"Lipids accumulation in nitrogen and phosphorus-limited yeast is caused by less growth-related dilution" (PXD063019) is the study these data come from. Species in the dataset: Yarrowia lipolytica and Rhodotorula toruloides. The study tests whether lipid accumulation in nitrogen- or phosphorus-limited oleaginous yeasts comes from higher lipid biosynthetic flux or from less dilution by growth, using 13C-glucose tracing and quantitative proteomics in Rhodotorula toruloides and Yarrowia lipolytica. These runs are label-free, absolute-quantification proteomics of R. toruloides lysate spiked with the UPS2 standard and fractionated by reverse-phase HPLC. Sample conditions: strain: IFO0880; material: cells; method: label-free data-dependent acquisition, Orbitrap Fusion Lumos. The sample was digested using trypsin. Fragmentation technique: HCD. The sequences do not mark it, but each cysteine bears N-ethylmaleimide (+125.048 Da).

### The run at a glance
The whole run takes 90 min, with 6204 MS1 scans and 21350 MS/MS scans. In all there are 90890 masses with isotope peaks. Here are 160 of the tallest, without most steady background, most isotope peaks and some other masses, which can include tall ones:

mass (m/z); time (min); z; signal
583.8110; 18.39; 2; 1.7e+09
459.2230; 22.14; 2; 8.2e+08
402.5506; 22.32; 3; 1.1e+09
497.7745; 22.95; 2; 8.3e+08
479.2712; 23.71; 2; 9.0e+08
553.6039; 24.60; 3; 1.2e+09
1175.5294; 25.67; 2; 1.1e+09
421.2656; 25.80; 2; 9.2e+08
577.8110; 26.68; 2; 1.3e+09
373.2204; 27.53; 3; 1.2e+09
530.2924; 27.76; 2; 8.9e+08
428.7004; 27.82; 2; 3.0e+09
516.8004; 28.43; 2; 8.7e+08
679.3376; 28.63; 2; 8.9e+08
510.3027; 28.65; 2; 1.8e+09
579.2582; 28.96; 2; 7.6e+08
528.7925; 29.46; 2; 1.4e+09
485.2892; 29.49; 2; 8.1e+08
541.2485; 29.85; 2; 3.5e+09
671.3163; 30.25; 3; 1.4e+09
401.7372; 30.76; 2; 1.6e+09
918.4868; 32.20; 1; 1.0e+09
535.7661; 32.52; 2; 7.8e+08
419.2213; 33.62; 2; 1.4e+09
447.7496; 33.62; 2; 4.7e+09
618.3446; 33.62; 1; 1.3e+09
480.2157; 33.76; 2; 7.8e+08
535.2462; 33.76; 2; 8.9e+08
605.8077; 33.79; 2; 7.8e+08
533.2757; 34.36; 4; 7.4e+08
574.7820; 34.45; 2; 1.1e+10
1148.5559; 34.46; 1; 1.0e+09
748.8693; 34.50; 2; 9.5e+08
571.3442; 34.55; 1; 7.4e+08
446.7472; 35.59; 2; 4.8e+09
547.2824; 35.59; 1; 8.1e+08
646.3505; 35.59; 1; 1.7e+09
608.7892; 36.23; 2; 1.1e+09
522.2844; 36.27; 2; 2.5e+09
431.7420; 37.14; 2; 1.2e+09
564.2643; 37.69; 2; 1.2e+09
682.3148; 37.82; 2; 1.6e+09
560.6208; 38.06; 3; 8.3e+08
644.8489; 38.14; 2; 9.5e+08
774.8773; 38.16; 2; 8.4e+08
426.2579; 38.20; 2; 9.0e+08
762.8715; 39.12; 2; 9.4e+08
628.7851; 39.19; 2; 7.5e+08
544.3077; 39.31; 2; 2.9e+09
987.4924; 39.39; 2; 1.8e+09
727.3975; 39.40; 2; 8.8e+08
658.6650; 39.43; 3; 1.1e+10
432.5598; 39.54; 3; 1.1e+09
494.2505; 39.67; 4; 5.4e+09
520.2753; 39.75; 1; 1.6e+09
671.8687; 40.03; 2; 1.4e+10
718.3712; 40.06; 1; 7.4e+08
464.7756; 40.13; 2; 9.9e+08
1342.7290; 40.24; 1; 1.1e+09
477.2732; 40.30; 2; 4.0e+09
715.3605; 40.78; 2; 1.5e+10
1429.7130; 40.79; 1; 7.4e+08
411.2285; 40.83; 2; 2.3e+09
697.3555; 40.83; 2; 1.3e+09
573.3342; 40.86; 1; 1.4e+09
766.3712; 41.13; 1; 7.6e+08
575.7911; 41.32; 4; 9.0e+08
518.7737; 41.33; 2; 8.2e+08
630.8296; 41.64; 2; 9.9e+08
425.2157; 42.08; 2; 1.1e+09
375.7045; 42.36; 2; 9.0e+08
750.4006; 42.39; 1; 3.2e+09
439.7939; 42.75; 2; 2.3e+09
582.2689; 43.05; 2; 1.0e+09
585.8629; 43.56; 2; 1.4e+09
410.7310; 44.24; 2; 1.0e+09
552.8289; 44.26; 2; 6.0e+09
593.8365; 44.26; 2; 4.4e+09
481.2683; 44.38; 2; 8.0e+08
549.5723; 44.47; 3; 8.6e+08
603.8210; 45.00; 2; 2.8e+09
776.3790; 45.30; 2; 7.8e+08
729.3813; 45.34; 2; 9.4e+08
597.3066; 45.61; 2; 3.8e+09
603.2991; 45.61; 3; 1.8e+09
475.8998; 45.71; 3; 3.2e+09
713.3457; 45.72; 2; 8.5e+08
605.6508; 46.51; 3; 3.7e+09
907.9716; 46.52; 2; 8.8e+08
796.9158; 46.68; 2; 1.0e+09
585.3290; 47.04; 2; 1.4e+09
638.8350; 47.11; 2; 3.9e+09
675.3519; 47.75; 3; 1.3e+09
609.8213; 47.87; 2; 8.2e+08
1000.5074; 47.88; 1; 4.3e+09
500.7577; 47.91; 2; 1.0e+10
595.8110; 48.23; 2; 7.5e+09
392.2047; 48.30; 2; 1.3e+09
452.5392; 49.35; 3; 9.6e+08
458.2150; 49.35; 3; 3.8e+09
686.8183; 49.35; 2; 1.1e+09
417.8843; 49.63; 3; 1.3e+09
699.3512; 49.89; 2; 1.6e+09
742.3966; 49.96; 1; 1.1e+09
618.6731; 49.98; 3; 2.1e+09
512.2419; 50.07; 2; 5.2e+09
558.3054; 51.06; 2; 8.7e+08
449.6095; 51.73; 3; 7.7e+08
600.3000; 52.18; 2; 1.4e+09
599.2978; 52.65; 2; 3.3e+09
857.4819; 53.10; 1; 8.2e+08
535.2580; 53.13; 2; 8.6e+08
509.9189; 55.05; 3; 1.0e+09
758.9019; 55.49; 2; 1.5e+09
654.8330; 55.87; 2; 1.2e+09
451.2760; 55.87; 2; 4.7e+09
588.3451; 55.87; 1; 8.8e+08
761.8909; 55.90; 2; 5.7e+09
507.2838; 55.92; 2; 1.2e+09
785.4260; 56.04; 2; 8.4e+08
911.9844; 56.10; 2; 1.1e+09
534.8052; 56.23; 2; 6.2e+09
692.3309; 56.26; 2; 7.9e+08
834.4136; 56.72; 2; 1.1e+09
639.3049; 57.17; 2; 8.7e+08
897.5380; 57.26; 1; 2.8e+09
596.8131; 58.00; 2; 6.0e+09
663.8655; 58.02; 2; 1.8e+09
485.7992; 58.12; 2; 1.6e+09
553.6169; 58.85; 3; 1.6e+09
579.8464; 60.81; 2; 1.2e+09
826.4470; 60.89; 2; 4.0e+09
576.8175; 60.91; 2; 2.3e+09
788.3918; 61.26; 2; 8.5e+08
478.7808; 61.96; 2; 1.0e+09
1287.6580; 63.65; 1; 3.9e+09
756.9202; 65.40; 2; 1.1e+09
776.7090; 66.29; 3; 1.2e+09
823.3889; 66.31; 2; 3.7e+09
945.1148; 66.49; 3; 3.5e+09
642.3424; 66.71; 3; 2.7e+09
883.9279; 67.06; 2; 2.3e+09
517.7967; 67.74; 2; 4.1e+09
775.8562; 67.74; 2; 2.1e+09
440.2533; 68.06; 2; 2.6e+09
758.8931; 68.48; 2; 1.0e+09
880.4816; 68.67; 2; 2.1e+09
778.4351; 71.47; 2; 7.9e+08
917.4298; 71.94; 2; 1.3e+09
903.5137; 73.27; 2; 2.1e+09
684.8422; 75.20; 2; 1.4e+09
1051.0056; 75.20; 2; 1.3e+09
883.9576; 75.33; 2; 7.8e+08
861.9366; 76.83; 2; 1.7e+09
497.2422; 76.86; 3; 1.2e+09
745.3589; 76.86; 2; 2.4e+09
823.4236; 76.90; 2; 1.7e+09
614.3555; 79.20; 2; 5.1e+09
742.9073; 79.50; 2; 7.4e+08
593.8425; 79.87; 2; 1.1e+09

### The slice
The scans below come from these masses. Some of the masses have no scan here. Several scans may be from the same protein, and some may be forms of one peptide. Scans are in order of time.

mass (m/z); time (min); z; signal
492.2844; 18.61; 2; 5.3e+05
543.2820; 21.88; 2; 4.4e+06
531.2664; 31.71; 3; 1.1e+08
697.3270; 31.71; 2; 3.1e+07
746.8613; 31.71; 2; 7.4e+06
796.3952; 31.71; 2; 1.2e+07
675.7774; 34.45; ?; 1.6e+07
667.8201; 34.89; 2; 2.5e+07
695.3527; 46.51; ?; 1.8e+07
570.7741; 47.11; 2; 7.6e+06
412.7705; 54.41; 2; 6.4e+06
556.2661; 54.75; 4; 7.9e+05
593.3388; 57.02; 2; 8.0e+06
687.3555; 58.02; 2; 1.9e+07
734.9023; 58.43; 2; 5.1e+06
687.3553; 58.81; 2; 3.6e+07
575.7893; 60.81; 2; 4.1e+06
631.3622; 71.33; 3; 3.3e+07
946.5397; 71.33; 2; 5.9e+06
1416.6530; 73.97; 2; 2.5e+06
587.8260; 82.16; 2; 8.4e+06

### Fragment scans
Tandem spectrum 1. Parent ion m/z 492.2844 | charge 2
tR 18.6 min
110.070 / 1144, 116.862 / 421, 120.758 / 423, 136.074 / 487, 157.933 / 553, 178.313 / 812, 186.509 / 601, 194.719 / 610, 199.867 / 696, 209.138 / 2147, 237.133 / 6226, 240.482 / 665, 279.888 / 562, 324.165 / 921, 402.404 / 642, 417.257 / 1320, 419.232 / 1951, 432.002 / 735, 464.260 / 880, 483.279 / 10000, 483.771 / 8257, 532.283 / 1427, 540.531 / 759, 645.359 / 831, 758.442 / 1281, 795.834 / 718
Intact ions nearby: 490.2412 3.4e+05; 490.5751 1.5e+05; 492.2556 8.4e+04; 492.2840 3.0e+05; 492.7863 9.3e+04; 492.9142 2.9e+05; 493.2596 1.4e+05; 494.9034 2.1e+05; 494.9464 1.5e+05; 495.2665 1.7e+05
Assignments: 417.257 y3, 419.232 b7^2, 483.279 precursor-H2O^2, 483.771 precursor-NH3^2, 532.283 y4, 645.359 y5, 758.442 y6
Shortlist:
  QPLIDNRK, probability 90%
Protein: General negative regulator of transcription subunit (AAT19DRAFT_15017, A0A2T0A9I1)

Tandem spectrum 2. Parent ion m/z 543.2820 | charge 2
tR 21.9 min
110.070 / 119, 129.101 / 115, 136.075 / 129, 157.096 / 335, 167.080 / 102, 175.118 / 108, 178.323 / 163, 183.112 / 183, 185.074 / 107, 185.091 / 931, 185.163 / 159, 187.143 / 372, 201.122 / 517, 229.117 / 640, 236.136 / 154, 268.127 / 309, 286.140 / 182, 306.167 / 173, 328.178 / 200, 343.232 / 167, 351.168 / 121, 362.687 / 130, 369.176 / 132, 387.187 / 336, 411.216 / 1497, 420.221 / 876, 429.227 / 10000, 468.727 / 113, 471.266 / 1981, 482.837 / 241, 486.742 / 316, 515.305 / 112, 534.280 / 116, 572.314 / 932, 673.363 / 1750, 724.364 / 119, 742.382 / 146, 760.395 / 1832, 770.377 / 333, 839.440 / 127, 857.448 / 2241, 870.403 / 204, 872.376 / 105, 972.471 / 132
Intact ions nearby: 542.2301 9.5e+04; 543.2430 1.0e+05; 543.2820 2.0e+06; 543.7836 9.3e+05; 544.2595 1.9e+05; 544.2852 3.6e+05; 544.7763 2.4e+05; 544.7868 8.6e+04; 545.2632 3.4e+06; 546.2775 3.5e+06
Assignments: 157.096 internal PS-CO, 167.080 internal PS-H2O, 175.118 y1, 185.091 internal PS, 201.122 a2, 229.117 b2, 268.127 internal PST-H2O, 286.140 internal PST, 328.178 y6-H2O^2, 387.187 internal PSTT, 420.221 y8-H2O^2, 429.227 y8^2, 471.266 y4, 486.742 y9^2, 534.280 precursor-H2O^2, 572.314 y5, 673.363 y6, 742.382 y7-H2O, 760.395 y7, 839.440 y8-H2O, 857.448 y8, 972.471 y9
Shortlist:
  LDPSTTPAQR, probability 99%
Protein: BY PROTMAP: gi|342320420|gb|EGU12360.1| Proteophosphoglycan ppg4 [Rhodotorula glutinis ATCC 204091] (FGENESH: predicted gene_7.408, A0A0K3CHP7)

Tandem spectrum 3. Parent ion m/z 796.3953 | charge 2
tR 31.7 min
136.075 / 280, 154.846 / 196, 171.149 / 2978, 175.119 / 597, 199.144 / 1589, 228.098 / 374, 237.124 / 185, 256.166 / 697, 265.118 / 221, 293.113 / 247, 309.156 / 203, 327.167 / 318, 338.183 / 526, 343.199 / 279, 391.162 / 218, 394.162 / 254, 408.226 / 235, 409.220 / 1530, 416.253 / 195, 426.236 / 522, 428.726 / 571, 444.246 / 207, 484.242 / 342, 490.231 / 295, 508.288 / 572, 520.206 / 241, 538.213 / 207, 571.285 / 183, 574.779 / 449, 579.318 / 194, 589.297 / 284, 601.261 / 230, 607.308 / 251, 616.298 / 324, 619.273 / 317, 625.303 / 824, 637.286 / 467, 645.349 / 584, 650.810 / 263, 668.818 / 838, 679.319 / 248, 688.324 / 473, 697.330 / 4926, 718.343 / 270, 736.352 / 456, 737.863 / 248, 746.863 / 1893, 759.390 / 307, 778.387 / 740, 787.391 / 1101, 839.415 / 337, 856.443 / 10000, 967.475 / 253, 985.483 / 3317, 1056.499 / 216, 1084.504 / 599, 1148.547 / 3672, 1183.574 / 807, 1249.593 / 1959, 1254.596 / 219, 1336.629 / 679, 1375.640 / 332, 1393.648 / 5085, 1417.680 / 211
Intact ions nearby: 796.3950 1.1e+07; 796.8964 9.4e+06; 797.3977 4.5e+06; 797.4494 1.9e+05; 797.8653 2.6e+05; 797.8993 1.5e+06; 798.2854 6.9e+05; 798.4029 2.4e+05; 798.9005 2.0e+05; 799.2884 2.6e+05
Assignments: 136.075 imm. Y, 171.149 a2, 175.119 y1, 199.144 b2, 237.124 internal TY-CO, 256.166 b3, 265.118 internal TY, 293.113 internal YE, 338.183 y2, 343.199 b4, 394.162 internal TYE, 409.220 y3, 416.253 a5, 426.236 b5-H2O, 428.726 y7^2, 444.246 b5, 484.242 y8-H2O^2, 508.288 y4, 574.779 y9^2, 579.318 a6, 589.297 b6-H2O, 607.308 b6, 616.298 y10-H2O^2, 625.303 y10^2, 645.349 y5, 668.818 y11^2, 688.324 y12-H2O^2, 697.330 y12^2, 718.343 b7-H2O, 736.352 b7, 737.863 y13-H2O^2, 746.863 y13^2, 759.390 y6, 787.391 precursor-H2O^2, 839.415 y7-NH3, 856.443 y7, 967.475 y8-H2O, 985.483 y8, 1084.504 b10, 1148.547 y9, 1183.574 b11, 1249.593 y10, 1336.629 y11, 1375.640 y12-H2O, 1393.648 y12, 1417.680 b13
Shortlist:
  VVGSTYEPNHVAYR, probability 99%
Protein: Uncharacterized protein (FGENESH: predicted gene_2.264, A0A0K3C6C7)

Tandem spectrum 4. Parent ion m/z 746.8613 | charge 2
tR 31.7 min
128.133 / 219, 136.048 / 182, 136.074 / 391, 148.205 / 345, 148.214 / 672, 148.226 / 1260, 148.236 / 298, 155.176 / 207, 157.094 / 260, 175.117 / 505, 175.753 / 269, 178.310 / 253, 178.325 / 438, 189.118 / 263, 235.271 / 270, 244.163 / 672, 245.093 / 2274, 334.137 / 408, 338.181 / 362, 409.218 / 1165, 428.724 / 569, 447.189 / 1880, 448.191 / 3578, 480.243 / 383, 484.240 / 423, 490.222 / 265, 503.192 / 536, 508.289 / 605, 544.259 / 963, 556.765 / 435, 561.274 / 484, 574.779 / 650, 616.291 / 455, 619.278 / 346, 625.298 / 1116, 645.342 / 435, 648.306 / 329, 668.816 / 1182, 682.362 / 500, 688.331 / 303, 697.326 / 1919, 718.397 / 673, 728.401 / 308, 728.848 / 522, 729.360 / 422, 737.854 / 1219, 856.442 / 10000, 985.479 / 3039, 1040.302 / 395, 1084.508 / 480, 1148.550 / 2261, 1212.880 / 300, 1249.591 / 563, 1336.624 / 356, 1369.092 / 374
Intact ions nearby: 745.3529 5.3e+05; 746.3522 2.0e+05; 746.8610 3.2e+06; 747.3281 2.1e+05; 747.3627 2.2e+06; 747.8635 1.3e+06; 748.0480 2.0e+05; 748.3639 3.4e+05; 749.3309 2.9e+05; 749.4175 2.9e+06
Relative to scan 3, this peptide measures about 99.07 Da lighter. The two peak together, so the shorter may have broken off the longer in the ion source. The peaks in common include scan 3's y8, y9, y9^2, y10, y10^2, y11, y11^2 and y12^2. Shifted by that mass: that scan's b3 to 157.094 (b2 here), b11 to 1084.508 (b10 here).
Assignments: 136.074 imm. Y, 157.094 b2, 175.117 y1, 338.181 y2, 409.218 y3, 428.724 y7^2, 484.240 y8-H2O^2, 490.222 b5-H2O, 508.289 y4, 574.779 y9^2, 616.291 y10-H2O^2, 619.278 b6-H2O, 625.298 y10^2, 645.342 y5, 668.816 y11^2, 688.331 y12-H2O^2, 697.326 y12^2, 737.854 precursor-H2O^2, 856.442 y7, 985.479 y8, 1084.508 b10, 1148.550 y9, 1249.591 y10, 1336.624 y11
Shortlist:
  VGSTYEPNHVAYR, probability 99%
Protein: Uncharacterized protein (FGENESH: predicted gene_2.264, A0A0K3C6C7)

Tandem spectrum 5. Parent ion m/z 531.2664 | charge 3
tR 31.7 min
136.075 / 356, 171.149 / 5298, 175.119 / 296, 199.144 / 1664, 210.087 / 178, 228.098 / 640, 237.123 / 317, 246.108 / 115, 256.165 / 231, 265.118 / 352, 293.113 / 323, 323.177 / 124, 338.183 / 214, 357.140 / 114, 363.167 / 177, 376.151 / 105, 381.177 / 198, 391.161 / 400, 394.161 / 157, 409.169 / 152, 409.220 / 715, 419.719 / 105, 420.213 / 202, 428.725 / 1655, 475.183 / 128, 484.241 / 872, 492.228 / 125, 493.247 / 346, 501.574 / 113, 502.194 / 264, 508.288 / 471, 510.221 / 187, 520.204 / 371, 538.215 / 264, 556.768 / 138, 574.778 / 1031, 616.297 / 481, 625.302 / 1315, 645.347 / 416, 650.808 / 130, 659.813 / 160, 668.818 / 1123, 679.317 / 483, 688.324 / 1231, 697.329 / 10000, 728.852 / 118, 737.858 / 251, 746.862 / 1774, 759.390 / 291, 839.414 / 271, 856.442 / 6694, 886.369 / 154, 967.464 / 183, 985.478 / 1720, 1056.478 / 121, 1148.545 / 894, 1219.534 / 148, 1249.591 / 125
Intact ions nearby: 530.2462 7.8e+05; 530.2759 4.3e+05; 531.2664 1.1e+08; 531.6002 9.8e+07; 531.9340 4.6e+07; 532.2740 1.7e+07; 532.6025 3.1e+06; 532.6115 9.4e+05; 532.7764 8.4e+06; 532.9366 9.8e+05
Same neutral mass as scan 3, in a different charge state and at about the same time. The peaks in common include scan 3's y8, y9, y9^2, y10, y10^2, y11^2, y12^2 and y13^2.
Assignments: 136.075 imm. Y, 171.149 a2, 175.119 y1, 199.144 b2, 228.098 internal GST-H2O, 237.123 internal TY-CO, 246.108 internal GST, 256.165 b3, 265.118 internal TY, 293.113 internal YE, 323.177 y5^2, 338.183 y2, 376.151 internal TYE-H2O, 394.161 internal TYE, 409.169 internal GSTY, 409.220 y3, 420.213 y7-NH3^2, 428.725 y7^2, 484.241 y8-H2O^2, 493.247 y8^2, 508.288 y4, 574.778 y9^2, 616.297 y10-H2O^2, 625.302 y10^2, 645.347 y5, 659.813 y11-H2O^2, 668.818 y11^2, 688.324 y12-H2O^2, 697.329 y12^2, 737.858 y13-H2O^2, 746.862 y13^2, 759.390 y6, 839.414 y7-NH3, 856.442 y7, 985.478 y8, 1148.545 y9, 1249.591 y10
Shortlist:
  VVGSTYEPNHVAYR, probability 99%
Protein: Uncharacterized protein (FGENESH: predicted gene_2.264, A0A0K3C6C7)

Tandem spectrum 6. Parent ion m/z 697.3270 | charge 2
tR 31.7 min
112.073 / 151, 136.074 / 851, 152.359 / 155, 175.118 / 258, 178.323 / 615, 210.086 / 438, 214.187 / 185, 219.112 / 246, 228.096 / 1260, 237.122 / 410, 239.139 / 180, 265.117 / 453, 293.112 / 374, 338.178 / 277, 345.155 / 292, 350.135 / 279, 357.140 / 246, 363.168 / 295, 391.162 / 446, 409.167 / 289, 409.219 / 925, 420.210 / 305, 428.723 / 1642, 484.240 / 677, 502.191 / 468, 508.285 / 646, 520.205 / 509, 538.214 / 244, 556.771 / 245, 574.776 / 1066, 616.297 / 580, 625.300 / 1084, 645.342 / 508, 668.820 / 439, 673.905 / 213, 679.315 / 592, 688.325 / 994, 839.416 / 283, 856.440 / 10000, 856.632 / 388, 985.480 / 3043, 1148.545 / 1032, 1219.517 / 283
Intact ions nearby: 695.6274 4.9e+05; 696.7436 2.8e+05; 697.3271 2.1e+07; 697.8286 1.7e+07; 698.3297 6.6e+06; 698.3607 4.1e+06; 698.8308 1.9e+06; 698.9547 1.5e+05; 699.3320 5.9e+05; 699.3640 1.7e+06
Compared with scan 4, the neutral mass is about 99.07 Da lighter. The two peak together, so the shorter may have broken off the longer in the ion source. Recurring here: scan 4's y5, y7, y7^2, y8, y9, y9^2, y10^2 and y11^2.
Assignments: 136.074 imm. Y, 175.118 y1, 228.096 b3-H2O, 237.122 internal TY-CO, 265.117 internal TY, 293.112 internal YE, 338.178 y2, 391.162 b4-H2O, 409.167 b4, 409.219 y3, 420.210 y7-NH3^2, 428.723 y7^2, 484.240 y8-H2O^2, 508.285 y4, 520.205 b5-H2O, 538.214 b5, 574.776 y9^2, 616.297 y10-H2O^2, 625.300 y10^2, 645.342 y5, 668.820 y11^2, 688.325 precursor-H2O^2, 839.416 y7-NH3, 856.440 y7, 985.480 y8, 1148.545 y9, 1219.517 b11
Shortlist:
  GSTYEPNHVAYR, probability 99%
Protein: Uncharacterized protein (FGENESH: predicted gene_2.264, A0A0K3C6C7)

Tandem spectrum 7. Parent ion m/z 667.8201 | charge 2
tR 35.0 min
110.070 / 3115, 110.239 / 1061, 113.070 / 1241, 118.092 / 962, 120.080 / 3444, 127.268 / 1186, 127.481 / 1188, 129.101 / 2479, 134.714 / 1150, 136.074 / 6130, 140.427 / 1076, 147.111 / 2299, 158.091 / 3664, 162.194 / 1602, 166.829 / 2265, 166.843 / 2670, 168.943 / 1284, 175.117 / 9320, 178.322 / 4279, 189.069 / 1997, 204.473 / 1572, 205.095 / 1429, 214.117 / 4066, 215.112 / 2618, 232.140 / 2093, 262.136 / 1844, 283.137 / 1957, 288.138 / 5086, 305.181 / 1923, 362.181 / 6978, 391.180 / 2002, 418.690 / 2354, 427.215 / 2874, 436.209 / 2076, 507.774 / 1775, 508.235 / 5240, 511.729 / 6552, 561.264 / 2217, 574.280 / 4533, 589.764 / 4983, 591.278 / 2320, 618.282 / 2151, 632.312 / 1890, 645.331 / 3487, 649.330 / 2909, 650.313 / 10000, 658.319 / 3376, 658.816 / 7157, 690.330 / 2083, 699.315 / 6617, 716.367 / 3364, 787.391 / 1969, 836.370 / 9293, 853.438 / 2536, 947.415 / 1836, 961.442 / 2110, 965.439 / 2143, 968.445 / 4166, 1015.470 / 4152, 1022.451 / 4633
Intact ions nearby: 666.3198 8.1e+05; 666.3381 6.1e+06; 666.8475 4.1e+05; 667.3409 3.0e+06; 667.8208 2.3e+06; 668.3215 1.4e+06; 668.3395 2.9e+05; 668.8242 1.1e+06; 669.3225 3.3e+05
Assignments: none
Shortlist: no peptide assigned

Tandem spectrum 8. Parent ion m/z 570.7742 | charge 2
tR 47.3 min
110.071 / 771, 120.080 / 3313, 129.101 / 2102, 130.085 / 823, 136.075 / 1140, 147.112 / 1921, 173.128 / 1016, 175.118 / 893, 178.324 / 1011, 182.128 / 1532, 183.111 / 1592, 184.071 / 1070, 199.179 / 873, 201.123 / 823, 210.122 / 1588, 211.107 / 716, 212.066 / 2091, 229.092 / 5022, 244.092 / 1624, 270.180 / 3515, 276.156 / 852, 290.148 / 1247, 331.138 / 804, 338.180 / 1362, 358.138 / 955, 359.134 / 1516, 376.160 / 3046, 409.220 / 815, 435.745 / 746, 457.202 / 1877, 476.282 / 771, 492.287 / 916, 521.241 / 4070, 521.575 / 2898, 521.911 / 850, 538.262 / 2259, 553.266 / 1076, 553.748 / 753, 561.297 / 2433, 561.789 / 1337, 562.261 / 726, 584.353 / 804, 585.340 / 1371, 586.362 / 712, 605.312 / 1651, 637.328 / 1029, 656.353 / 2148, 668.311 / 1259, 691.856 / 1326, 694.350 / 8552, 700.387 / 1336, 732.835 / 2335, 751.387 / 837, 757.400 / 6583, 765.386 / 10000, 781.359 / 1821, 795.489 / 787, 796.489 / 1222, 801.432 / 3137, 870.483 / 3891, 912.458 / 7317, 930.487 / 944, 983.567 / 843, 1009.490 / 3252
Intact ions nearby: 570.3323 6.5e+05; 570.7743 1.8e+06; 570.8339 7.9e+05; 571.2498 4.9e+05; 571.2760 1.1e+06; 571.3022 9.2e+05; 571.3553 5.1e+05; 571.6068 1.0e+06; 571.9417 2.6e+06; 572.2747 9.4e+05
Assignments: 120.080 imm. F, 175.118 y1, 212.066 b2-NH3, 229.092 b2, 359.134 b3-NH3, 376.160 b3, 409.220 y3, 521.241 y4-NH3, 538.262 y4, 562.261 precursor-NH3^2, 637.328 y5, 694.350 y6, 765.386 y7, 912.458 y8
Shortlist:
  NNFAGVESFR, probability 99%
Protein: FGENESH: predicted gene_11.49 protein (FGENESH: predicted gene_11.49, A0A0K3CLW1)
Another precursor seems to contribute: GVIITAAVMHK, charge 2, m/z 570.33; its peaks: 147.112 y1, 270.180 b3, 656.353 y6, 757.400 y7, 870.483 y8, 983.567 y9

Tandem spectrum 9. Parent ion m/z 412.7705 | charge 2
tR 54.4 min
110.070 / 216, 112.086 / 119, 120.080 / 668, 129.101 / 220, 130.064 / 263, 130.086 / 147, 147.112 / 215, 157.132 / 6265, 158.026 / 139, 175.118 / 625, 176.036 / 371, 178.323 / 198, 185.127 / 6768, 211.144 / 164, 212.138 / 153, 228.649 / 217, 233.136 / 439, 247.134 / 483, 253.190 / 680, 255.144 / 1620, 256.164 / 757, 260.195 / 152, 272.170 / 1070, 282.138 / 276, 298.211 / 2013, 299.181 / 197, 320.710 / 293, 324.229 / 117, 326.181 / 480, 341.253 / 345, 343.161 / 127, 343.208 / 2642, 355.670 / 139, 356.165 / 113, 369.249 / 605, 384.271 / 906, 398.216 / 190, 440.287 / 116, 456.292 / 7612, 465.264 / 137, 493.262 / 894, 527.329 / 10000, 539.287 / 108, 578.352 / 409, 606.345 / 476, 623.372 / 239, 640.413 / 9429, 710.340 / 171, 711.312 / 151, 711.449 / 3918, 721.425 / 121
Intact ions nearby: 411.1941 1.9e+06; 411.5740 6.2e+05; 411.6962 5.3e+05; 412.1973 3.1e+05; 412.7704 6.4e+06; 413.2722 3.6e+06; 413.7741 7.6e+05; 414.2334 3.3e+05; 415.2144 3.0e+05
Assignments: 112.086 imm. R-NH3, 157.132 a2, 175.118 y1, 185.127 b2, 228.649 y4^2, 255.144 y2-NH3, 256.164 internal ALA, 272.170 y2, 298.211 b3, 320.710 y6^2, 326.181 y3-NH3, 341.253 a4, 343.208 y3, 369.249 b4, 456.292 y4, 527.329 y5, 640.413 y6, 711.449 y7
Shortlist:
  LALALAPR, probability 98%
Protein: Peroxisomal ATPase PEX6 (AAT19DRAFT_10571, A0A2S9ZZ64)

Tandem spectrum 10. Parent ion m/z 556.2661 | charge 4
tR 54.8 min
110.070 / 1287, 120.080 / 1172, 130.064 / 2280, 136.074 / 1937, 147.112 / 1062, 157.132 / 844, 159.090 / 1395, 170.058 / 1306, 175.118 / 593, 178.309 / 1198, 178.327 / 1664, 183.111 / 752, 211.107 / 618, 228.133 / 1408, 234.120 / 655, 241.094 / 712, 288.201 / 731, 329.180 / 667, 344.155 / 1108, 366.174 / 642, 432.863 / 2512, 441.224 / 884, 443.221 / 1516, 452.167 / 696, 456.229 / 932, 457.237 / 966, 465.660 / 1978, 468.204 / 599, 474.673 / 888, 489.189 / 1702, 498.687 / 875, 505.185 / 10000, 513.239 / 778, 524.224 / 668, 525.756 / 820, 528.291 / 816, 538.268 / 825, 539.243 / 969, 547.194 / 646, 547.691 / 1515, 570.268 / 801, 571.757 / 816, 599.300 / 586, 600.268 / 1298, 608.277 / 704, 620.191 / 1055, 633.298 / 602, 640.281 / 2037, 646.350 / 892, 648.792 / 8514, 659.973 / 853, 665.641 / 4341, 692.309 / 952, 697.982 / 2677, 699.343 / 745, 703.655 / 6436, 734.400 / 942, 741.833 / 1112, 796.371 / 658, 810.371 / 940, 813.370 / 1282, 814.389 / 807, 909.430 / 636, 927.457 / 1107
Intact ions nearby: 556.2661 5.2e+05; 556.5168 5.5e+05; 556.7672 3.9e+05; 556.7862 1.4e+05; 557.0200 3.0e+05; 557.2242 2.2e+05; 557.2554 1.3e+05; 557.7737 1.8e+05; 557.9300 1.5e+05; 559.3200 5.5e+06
Assignments: 110.070 imm. H, 120.080 imm. F, 159.090 imm. W, 175.118 y1, 211.107 b2-NH3, 228.133 b2, 366.174 internal DLH, 432.863 y12^3, 456.229 y4, 513.239 internal FDLH, 570.268 y5, 571.757 y10^2, 600.268 y11^2, 640.281 y12-NH3^2, 648.792 y12^2, 665.641 y18^3, 703.655 y19^3, 741.833 y14^2, 810.371 y15^2, 813.370 y7
Shortlist:
  INFDLHSVPGSQNGWNHSGR, probability 99%
Protein: glucan 1,3-beta-glucosidase (AAT19DRAFT_13567, A0A2T0ABY0)

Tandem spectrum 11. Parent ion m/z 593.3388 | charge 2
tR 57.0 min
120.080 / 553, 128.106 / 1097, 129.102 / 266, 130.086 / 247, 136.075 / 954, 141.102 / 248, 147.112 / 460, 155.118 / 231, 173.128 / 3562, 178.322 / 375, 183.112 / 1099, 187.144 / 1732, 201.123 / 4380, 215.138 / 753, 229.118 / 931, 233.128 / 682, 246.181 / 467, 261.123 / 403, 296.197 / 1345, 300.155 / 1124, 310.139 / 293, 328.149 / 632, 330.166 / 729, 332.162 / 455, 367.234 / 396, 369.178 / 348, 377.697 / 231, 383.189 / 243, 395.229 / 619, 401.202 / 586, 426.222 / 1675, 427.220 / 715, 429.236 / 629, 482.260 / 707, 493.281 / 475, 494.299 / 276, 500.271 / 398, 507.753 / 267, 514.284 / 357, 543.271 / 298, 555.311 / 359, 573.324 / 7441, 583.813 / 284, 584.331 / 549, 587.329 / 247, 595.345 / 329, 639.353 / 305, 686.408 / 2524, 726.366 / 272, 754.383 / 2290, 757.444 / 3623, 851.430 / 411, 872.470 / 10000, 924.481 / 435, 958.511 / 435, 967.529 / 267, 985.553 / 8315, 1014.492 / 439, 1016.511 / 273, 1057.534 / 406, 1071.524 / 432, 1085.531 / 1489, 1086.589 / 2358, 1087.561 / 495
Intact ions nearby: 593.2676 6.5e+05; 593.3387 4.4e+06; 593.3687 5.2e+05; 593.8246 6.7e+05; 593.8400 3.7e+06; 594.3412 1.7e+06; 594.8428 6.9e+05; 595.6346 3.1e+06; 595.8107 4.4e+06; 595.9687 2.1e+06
Assignments: 129.102 y1-H2O, 130.086 y1-NH3, 147.112 y1, 173.128 a2, 183.112 b2-H2O, 187.144 internal TI-CO, 201.123 b2, 215.138 internal TI, 229.118 internal ID, 246.181 y2, 296.197 b3-H2O, 300.155 internal IDA, 310.139 internal PTE-H2O, 328.149 internal PTE, 330.166 internal TID, 401.202 internal TIDA, 427.220 internal PTEV, 429.236 b4, 482.260 b5-H2O, 493.281 y9^2, 500.271 b5, 555.311 y5-H2O, 573.324 y5, 584.331 precursor-H2O^2, 595.345 b6-H2O, 686.408 y6, 757.444 y7, 872.470 y8, 985.553 y9
Shortlist:
  VTIDALPTEVK, probability 99%
Protein: BY PROTMAP: gi|342320420|gb|EGU12360.1| Proteophosphoglycan ppg4 [Rhodotorula glutinis ATCC 204091] (FGENESH: predicted gene_7.408, A0A0K3CHP7)

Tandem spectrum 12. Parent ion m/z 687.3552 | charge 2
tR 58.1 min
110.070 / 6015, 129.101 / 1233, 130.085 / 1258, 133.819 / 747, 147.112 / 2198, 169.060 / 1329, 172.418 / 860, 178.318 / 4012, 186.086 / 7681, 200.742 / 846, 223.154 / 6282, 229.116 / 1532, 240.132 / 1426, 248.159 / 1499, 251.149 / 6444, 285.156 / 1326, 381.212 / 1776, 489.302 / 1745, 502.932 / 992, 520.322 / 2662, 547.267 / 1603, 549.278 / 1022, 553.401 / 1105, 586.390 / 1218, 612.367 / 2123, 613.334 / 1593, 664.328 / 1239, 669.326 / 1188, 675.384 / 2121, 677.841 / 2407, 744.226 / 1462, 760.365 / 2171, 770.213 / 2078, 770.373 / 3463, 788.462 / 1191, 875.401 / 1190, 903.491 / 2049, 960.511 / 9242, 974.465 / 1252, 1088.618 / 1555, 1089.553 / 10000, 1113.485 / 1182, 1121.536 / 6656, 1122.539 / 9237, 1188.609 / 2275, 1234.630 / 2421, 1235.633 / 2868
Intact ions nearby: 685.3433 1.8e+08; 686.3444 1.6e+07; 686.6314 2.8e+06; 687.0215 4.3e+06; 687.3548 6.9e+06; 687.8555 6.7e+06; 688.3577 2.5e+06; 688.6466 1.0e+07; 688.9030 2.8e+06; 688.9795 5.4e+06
Assignments: 129.101 y1-H2O, 130.085 y1-NH3, 147.112 y1, 169.060 b2-NH3, 186.086 b2, 248.159 y2, 285.156 b3, 489.302 y4, 675.384 y5, 788.462 y6, 903.491 y7, 960.511 y8, 1089.553 y9, 1188.609 y10
Shortlist:
  ANVEGDLWLQTK, probability 99%
Protein: Uncharacterized protein (FGENESH: predicted gene_2.264, A0A0K3C6C7)

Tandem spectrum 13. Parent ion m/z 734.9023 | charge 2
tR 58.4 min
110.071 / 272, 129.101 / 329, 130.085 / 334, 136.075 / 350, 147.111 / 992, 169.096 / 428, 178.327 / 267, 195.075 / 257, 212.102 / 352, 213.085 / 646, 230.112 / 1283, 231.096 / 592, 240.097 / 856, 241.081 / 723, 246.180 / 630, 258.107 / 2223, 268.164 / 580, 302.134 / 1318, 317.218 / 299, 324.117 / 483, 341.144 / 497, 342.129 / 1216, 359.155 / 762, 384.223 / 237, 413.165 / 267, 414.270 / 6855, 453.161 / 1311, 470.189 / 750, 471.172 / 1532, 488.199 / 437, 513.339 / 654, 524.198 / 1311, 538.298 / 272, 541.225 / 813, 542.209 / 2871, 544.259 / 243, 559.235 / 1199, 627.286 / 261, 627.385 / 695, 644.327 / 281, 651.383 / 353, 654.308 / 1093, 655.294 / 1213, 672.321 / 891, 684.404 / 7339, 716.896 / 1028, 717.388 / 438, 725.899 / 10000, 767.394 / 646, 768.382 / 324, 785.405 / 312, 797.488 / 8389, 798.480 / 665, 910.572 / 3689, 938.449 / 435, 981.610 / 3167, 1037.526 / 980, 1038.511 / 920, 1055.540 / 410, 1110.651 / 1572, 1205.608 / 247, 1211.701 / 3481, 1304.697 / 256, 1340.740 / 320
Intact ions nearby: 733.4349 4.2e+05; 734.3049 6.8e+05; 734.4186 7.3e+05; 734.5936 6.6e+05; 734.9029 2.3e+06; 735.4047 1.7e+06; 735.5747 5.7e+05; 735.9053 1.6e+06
Assignments: 129.101 y1-H2O, 130.085 y1-NH3, 147.111 y1, 169.096 internal PA, 213.085 internal ET-H2O, 230.112 a2, 231.096 internal ET, 240.097 b2-H2O, 241.081 b2-NH3, 246.180 y2, 258.107 b2, 268.164 internal VPA, 302.134 internal TEA, 317.218 y3, 341.144 b3-H2O, 342.129 b3-NH3, 359.155 b3, 384.223 internal LGNV, 414.270 y4, 470.189 b4-H2O, 471.172 b4-NH3, 488.199 b4, 513.339 y5, 541.225 b5-H2O, 542.209 b5-NH3, 559.235 b5, 627.385 y6, 644.327 a6, 654.308 b6-H2O, 655.294 b6-NH3, 672.321 b6, 684.404 y7, 725.899 precursor-H2O^2, 767.394 b7-H2O, 768.382 b7-NH3, 785.405 b7, 797.488 y8, 910.572 y9, 938.449 b9-H2O, 981.610 y10, 1037.526 b10-H2O, 1038.511 b10-NH3, 1055.540 b10, 1110.651 y11, 1205.608 b12-H2O, 1211.701 y12, 1304.697 b13-H2O, 1340.740 y13
Shortlist:
  QETEAILGNVPAVK, probability 99%
Protein: Transcription initiation factor IIF subunit beta (AAT19DRAFT_9510, A0A2T0A2F2)

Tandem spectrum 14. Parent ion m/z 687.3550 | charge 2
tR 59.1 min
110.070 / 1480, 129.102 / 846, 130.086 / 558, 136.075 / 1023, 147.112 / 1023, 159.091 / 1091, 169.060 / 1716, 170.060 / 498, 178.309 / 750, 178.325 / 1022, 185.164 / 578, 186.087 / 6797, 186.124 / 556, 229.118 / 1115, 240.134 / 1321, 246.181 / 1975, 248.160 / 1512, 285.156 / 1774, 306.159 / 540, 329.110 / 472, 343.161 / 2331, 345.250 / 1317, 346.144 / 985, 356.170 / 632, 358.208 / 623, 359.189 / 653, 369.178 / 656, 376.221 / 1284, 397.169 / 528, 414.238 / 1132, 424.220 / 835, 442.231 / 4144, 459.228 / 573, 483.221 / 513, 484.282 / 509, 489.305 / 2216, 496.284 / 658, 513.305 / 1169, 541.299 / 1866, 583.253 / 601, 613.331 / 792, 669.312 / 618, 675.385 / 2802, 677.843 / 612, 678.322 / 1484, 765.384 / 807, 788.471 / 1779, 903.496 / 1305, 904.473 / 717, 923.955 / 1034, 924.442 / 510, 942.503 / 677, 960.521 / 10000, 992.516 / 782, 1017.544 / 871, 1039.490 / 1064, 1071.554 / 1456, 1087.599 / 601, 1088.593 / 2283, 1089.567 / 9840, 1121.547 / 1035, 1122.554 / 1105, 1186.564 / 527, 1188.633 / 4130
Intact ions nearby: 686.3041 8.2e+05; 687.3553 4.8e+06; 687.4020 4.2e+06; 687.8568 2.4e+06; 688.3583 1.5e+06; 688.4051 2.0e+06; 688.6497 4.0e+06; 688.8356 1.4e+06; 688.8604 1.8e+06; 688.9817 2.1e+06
Same precursor as scan 12. Recurring here: that scan's y2, y4, y5, y6, y7, y8, y9 and y10.
Assignments: 129.102 y1-H2O, 130.086 y1-NH3, 147.112 y1, 159.091 imm. W, 169.060 b2-NH3, 186.087 b2, 229.118 internal VE, 248.160 y2, 285.156 b3, 343.161 internal NVE, 358.208 y3-H2O, 359.189 y3-NH3, 376.221 y3, 397.169 b4-NH3, 489.305 y4, 675.385 y5, 788.471 y6, 903.496 y7, 942.503 y8-H2O, 960.521 y8, 1071.554 y9-H2O, 1089.567 y9, 1188.633 y10
Shortlist:
  ANVEGDLWLQTK, probability 99%
Protein: Uncharacterized protein (FGENESH: predicted gene_2.264, A0A0K3C6C7)

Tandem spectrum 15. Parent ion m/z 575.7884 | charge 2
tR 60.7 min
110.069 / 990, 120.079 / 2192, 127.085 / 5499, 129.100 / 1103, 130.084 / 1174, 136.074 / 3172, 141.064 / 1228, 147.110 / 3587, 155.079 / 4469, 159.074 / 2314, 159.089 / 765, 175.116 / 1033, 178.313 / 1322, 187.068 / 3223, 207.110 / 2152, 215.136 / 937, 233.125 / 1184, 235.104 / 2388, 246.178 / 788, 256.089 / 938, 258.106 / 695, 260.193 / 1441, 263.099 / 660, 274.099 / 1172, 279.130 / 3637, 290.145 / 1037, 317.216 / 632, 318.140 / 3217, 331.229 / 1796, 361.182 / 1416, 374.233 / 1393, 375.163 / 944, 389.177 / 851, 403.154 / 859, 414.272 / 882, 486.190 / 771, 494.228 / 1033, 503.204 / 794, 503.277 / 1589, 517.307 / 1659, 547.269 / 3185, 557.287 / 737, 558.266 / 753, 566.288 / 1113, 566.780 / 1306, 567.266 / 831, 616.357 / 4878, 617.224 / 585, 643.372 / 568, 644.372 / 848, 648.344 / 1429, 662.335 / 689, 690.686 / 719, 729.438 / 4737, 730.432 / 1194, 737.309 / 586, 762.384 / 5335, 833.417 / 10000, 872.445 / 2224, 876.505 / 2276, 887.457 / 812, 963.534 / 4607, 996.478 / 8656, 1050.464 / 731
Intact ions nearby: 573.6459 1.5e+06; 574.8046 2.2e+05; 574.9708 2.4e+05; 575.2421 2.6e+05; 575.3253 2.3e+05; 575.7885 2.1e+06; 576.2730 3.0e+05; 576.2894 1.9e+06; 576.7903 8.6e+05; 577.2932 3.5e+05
Assignments: 127.085 a2, 129.100 y1-H2O, 130.084 y1-NH3, 136.074 imm. Y, 147.110 y1, 155.079 b2, 159.089 imm. W, 207.110 internal YA-CO, 235.104 internal YA, 260.193 y2, 290.145 a3, 318.140 b3, 331.229 y3, 361.182 a4, 389.177 b4, 486.190 b5-NH3, 517.307 y4, 547.269 y9^2, 566.780 precursor-H2O^2, 567.266 precursor-NH3^2, 617.224 b6-NH3, 648.344 y5, 762.384 y6, 833.417 y7, 996.478 y8
Shortlist:
  GPYANMWALK, probability 99%
Protein: Transcription initiation factor IIF subunit beta (AAT19DRAFT_9510, A0A2T0A2F2)

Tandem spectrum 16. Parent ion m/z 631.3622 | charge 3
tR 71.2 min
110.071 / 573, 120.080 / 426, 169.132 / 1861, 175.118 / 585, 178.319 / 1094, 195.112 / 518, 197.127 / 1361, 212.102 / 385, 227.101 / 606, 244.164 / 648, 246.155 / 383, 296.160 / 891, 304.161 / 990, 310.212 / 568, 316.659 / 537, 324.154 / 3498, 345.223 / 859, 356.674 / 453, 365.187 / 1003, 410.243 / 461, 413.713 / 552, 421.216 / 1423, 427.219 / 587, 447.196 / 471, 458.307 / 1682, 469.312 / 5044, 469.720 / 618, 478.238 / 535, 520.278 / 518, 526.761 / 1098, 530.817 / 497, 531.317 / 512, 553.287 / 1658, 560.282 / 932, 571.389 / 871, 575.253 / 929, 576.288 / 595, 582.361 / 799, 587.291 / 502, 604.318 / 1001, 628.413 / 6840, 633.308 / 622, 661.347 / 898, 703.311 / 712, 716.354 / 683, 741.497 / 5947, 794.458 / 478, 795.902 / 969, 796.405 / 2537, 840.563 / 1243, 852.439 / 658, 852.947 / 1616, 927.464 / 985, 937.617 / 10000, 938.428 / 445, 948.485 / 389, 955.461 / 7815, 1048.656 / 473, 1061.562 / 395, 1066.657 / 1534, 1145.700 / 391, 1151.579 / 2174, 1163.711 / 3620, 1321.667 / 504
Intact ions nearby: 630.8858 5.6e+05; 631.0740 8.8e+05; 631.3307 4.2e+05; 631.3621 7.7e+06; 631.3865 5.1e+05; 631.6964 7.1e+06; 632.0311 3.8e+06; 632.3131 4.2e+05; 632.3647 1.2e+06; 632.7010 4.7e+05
Assignments: 169.132 internal PV-CO, 175.118 y1, 195.112 internal PP, 197.127 internal PV, 212.102 internal PN, 227.101 internal PE, 246.155 y2, 310.212 internal PVL, 316.659 b5^2, 324.154 internal PPE, 345.223 y3, 356.674 b6-NH3^2, 365.187 b6^2, 413.713 b7^2, 421.216 b3, 458.307 y4, 469.312 y9^2, 469.720 b8-NH3^2, 478.238 b8^2, 520.278 internal PPEPV, 526.761 b9^2, 571.389 y5, 576.288 b10^2, 582.361 y11^2, 628.413 y6, 661.347 b12^2, 741.497 y7, 840.563 y8, 927.464 a8, 937.617 y9, 938.428 b8-NH3, 955.461 b8, 1048.656 y10-H2O, 1066.657 y10, 1145.700 y11-H2O, 1151.579 b10, 1163.711 y11
Shortlist:
  RYTPNPPEPVLGIIVAR, probability 99%
Protein: Ribosomal RNA-processing protein 40 (FGENESH: predicted gene_2.30, A0A0K3C933)

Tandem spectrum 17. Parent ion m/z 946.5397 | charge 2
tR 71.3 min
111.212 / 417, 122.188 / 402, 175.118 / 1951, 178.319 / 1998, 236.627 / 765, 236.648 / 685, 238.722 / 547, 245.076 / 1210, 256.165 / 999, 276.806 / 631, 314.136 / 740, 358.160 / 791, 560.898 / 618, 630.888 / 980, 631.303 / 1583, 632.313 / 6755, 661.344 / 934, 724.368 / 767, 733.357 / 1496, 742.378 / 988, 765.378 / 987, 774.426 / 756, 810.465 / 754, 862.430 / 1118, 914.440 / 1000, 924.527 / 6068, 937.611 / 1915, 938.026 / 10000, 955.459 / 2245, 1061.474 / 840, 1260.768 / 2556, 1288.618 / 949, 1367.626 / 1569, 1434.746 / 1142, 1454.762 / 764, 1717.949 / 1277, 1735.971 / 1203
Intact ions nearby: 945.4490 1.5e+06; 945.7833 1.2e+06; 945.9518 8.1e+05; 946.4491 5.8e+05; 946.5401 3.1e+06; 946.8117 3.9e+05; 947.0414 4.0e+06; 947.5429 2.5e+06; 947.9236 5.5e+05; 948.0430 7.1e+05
The same neutral mass as scan 16, at another charge and at about the same time. Recurring here: that scan's b8, b12^2, y1 and y9.
Assignments: 175.118 y1, 630.888 y12^2, 632.313 b5, 661.344 b12^2, 774.426 b14^2, 937.611 y9, 938.026 precursor-NH3^2, 955.459 b8, 1260.768 y12, 1434.746 b13, 1717.949 b16, 1735.971 y16
Shortlist:
  RYTPNPPEPVLGIIVAR, probability 90%
Protein: Ribosomal RNA-processing protein 40 (FGENESH: predicted gene_2.30, A0A0K3C933)

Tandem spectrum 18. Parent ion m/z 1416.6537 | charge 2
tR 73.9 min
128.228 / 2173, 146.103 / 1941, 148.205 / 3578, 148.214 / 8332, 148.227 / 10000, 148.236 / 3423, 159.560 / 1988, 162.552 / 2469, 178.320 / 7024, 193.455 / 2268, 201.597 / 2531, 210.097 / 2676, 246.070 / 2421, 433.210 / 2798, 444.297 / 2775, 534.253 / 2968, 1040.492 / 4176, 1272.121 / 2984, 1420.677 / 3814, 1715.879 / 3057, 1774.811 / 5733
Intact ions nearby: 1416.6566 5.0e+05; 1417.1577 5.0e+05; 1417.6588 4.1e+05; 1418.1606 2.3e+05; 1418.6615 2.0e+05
Assignments: 433.210 b4, 534.253 b5, 1040.492 b9-H2O, 1420.677 y13, 1774.811 y16
Shortlist:
  TPYATPTYYPQEPSSQFASSTFFSK, probability 60%
  something else, probability 40%
Protein: General negative regulator of transcription subunit (AAT19DRAFT_15017, A0A2T0A9I1), if the peptide is right

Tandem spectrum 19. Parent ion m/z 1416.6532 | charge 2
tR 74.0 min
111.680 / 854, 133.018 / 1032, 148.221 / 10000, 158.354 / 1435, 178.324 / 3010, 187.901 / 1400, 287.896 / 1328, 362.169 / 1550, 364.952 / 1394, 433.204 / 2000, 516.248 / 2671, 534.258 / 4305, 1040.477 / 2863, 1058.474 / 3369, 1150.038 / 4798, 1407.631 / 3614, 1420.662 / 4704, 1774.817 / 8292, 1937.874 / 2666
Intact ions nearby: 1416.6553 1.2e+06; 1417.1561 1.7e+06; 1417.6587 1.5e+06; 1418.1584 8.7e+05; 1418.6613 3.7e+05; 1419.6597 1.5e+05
Assignments: 362.169 b3, 433.204 b4, 1058.474 b9, 1407.631 precursor-H2O^2, 1420.662 y13, 1774.817 y16, 1937.874 y17
Shortlist:
  TPYATPTYYPQEPSSQFASSTFFSK, probability 90%
Protein: General negative regulator of transcription subunit (AAT19DRAFT_15017, A0A2T0A9I1)

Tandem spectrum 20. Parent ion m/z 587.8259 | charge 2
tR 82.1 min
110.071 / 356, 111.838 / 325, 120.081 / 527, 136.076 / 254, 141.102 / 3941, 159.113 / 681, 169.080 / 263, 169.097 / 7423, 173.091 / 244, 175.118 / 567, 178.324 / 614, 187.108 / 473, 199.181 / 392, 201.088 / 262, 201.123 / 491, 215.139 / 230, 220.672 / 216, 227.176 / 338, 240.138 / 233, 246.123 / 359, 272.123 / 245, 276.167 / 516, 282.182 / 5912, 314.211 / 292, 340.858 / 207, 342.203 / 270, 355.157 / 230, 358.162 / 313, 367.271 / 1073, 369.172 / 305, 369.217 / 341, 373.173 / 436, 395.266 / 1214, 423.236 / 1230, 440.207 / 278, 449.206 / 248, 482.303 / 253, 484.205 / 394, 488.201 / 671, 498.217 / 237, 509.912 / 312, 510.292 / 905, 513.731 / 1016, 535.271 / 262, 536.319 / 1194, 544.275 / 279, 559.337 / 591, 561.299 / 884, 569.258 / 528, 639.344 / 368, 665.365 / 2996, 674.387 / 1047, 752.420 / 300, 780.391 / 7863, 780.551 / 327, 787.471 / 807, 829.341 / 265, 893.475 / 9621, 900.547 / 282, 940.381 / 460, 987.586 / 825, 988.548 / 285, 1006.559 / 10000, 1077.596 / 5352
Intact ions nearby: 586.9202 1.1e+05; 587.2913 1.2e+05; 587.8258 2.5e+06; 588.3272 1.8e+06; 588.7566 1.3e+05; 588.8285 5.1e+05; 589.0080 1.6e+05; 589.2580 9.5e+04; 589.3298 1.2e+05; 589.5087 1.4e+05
Assignments: 120.081 imm. F, 141.102 a2, 169.097 b2, 175.118 y1, 199.181 internal LL-CO, 227.176 internal LL, 276.167 y2, 282.182 b3, 342.203 internal LLD, 358.162 internal LDE, 367.271 a4, 395.266 b4, 423.236 y3, 510.292 b5, 536.319 y4, 665.365 y5, 752.420 b7, 780.391 y6, 893.475 y7, 988.548 y8-H2O, 1006.559 y8, 1077.596 y9
Shortlist:
  PALLDEIFTR, probability 99%
Protein: Transcription initiation factor IIF subunit beta (AAT19DRAFT_9510, A0A2T0A2F2)

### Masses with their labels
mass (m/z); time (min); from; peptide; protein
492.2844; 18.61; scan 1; QPLIDNRK; General negative regulator of transcription subunit (A0A2T0A9I1)
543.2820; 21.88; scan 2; LDPSTTPAQR; BY PROTMAP: gi|342320420|gb|EGU12360.1| Proteophosphoglycan ppg4 [Rhodotorula glutinis ATCC 204091] (A0A0K3CHP7)
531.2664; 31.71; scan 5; VVGSTYEPNHVAYR; Uncharacterized protein (A0A0K3C6C7)
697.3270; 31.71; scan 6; GSTYEPNHVAYR; Uncharacterized protein (A0A0K3C6C7)
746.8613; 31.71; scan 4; VGSTYEPNHVAYR; Uncharacterized protein (A0A0K3C6C7)
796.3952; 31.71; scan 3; VVGSTYEPNHVAYR; Uncharacterized protein (A0A0K3C6C7)
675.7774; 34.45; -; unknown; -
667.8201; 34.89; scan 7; unknown; -
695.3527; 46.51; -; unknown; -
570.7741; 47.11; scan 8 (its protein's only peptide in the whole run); NNFAGVESFR; FGENESH: predicted gene_11.49 protein (A0A0K3CLW1) (rests on one peptide)
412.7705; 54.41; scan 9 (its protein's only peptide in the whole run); LALALAPR; Peroxisomal ATPase PEX6 (A0A2S9ZZ64) (rests on one peptide)
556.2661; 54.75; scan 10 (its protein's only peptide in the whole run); INFDLHSVPGSQNGWNHSGR; glucan 1,3-beta-glucosidase (A0A2T0ABY0) (rests on one peptide)
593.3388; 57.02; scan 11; VTIDALPTEVK; BY PROTMAP: gi|342320420|gb|EGU12360.1| Proteophosphoglycan ppg4 [Rhodotorula glutinis ATCC 204091] (A0A0K3CHP7)
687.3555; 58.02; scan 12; ANVEGDLWLQTK; Uncharacterized protein (A0A0K3C6C7)
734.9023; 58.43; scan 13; QETEAILGNVPAVK; Transcription initiation factor IIF subunit beta (A0A2T0A2F2)
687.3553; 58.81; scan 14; ANVEGDLWLQTK; Uncharacterized protein (A0A0K3C6C7)
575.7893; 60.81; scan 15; GPYANMWALK; Transcription initiation factor IIF subunit beta (A0A2T0A2F2)
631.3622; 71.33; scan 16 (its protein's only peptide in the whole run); RYTPNPPEPVLGIIVAR; Ribosomal RNA-processing protein 40 (A0A0K3C933) (rests on one peptide)
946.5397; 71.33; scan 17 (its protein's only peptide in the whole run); RYTPNPPEPVLGIIVAR; Ribosomal RNA-processing protein 40 (A0A0K3C933) (rests on one peptide)
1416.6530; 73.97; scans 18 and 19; TPYATPTYYPQEPSSQFASSTFFSK; General negative regulator of transcription subunit (A0A2T0A9I1)
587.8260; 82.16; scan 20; PALLDEIFTR; Transcription initiation factor IIF subunit beta (A0A2T0A2F2)

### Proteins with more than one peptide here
- Scans 1 and 19: 2 peptides of General negative regulator of transcription subunit (AAT19DRAFT_15017, A0A2T0A9I1). These scans cover residues 74-81 and 532-556 of its 638 residues. Scan 18 may belong here too.
- Scans 2 and 11: 2 peptides of BY PROTMAP: gi|342320420|gb|EGU12360.1| Proteophosphoglycan ppg4 [Rhodotorula glutinis ATCC 204091] (FGENESH: predicted gene_7.408, A0A0K3CHP7). These scans cover residues 608-617 and 621-631 of its 1234 residues.
- Scans 3, 4, 5, 6, 12 and 14: 4 peptides of Uncharacterized protein (FGENESH: predicted gene_2.264, A0A0K3C6C7). These scans cover residues 116-127 and 168-181 of its 220 residues.
- Scans 13, 15 and 20: 3 peptides of Transcription initiation factor IIF subunit beta (AAT19DRAFT_9510, A0A2T0A2F2). These scans cover residues 272-281, 318-327 and 365-378 of its 401 residues.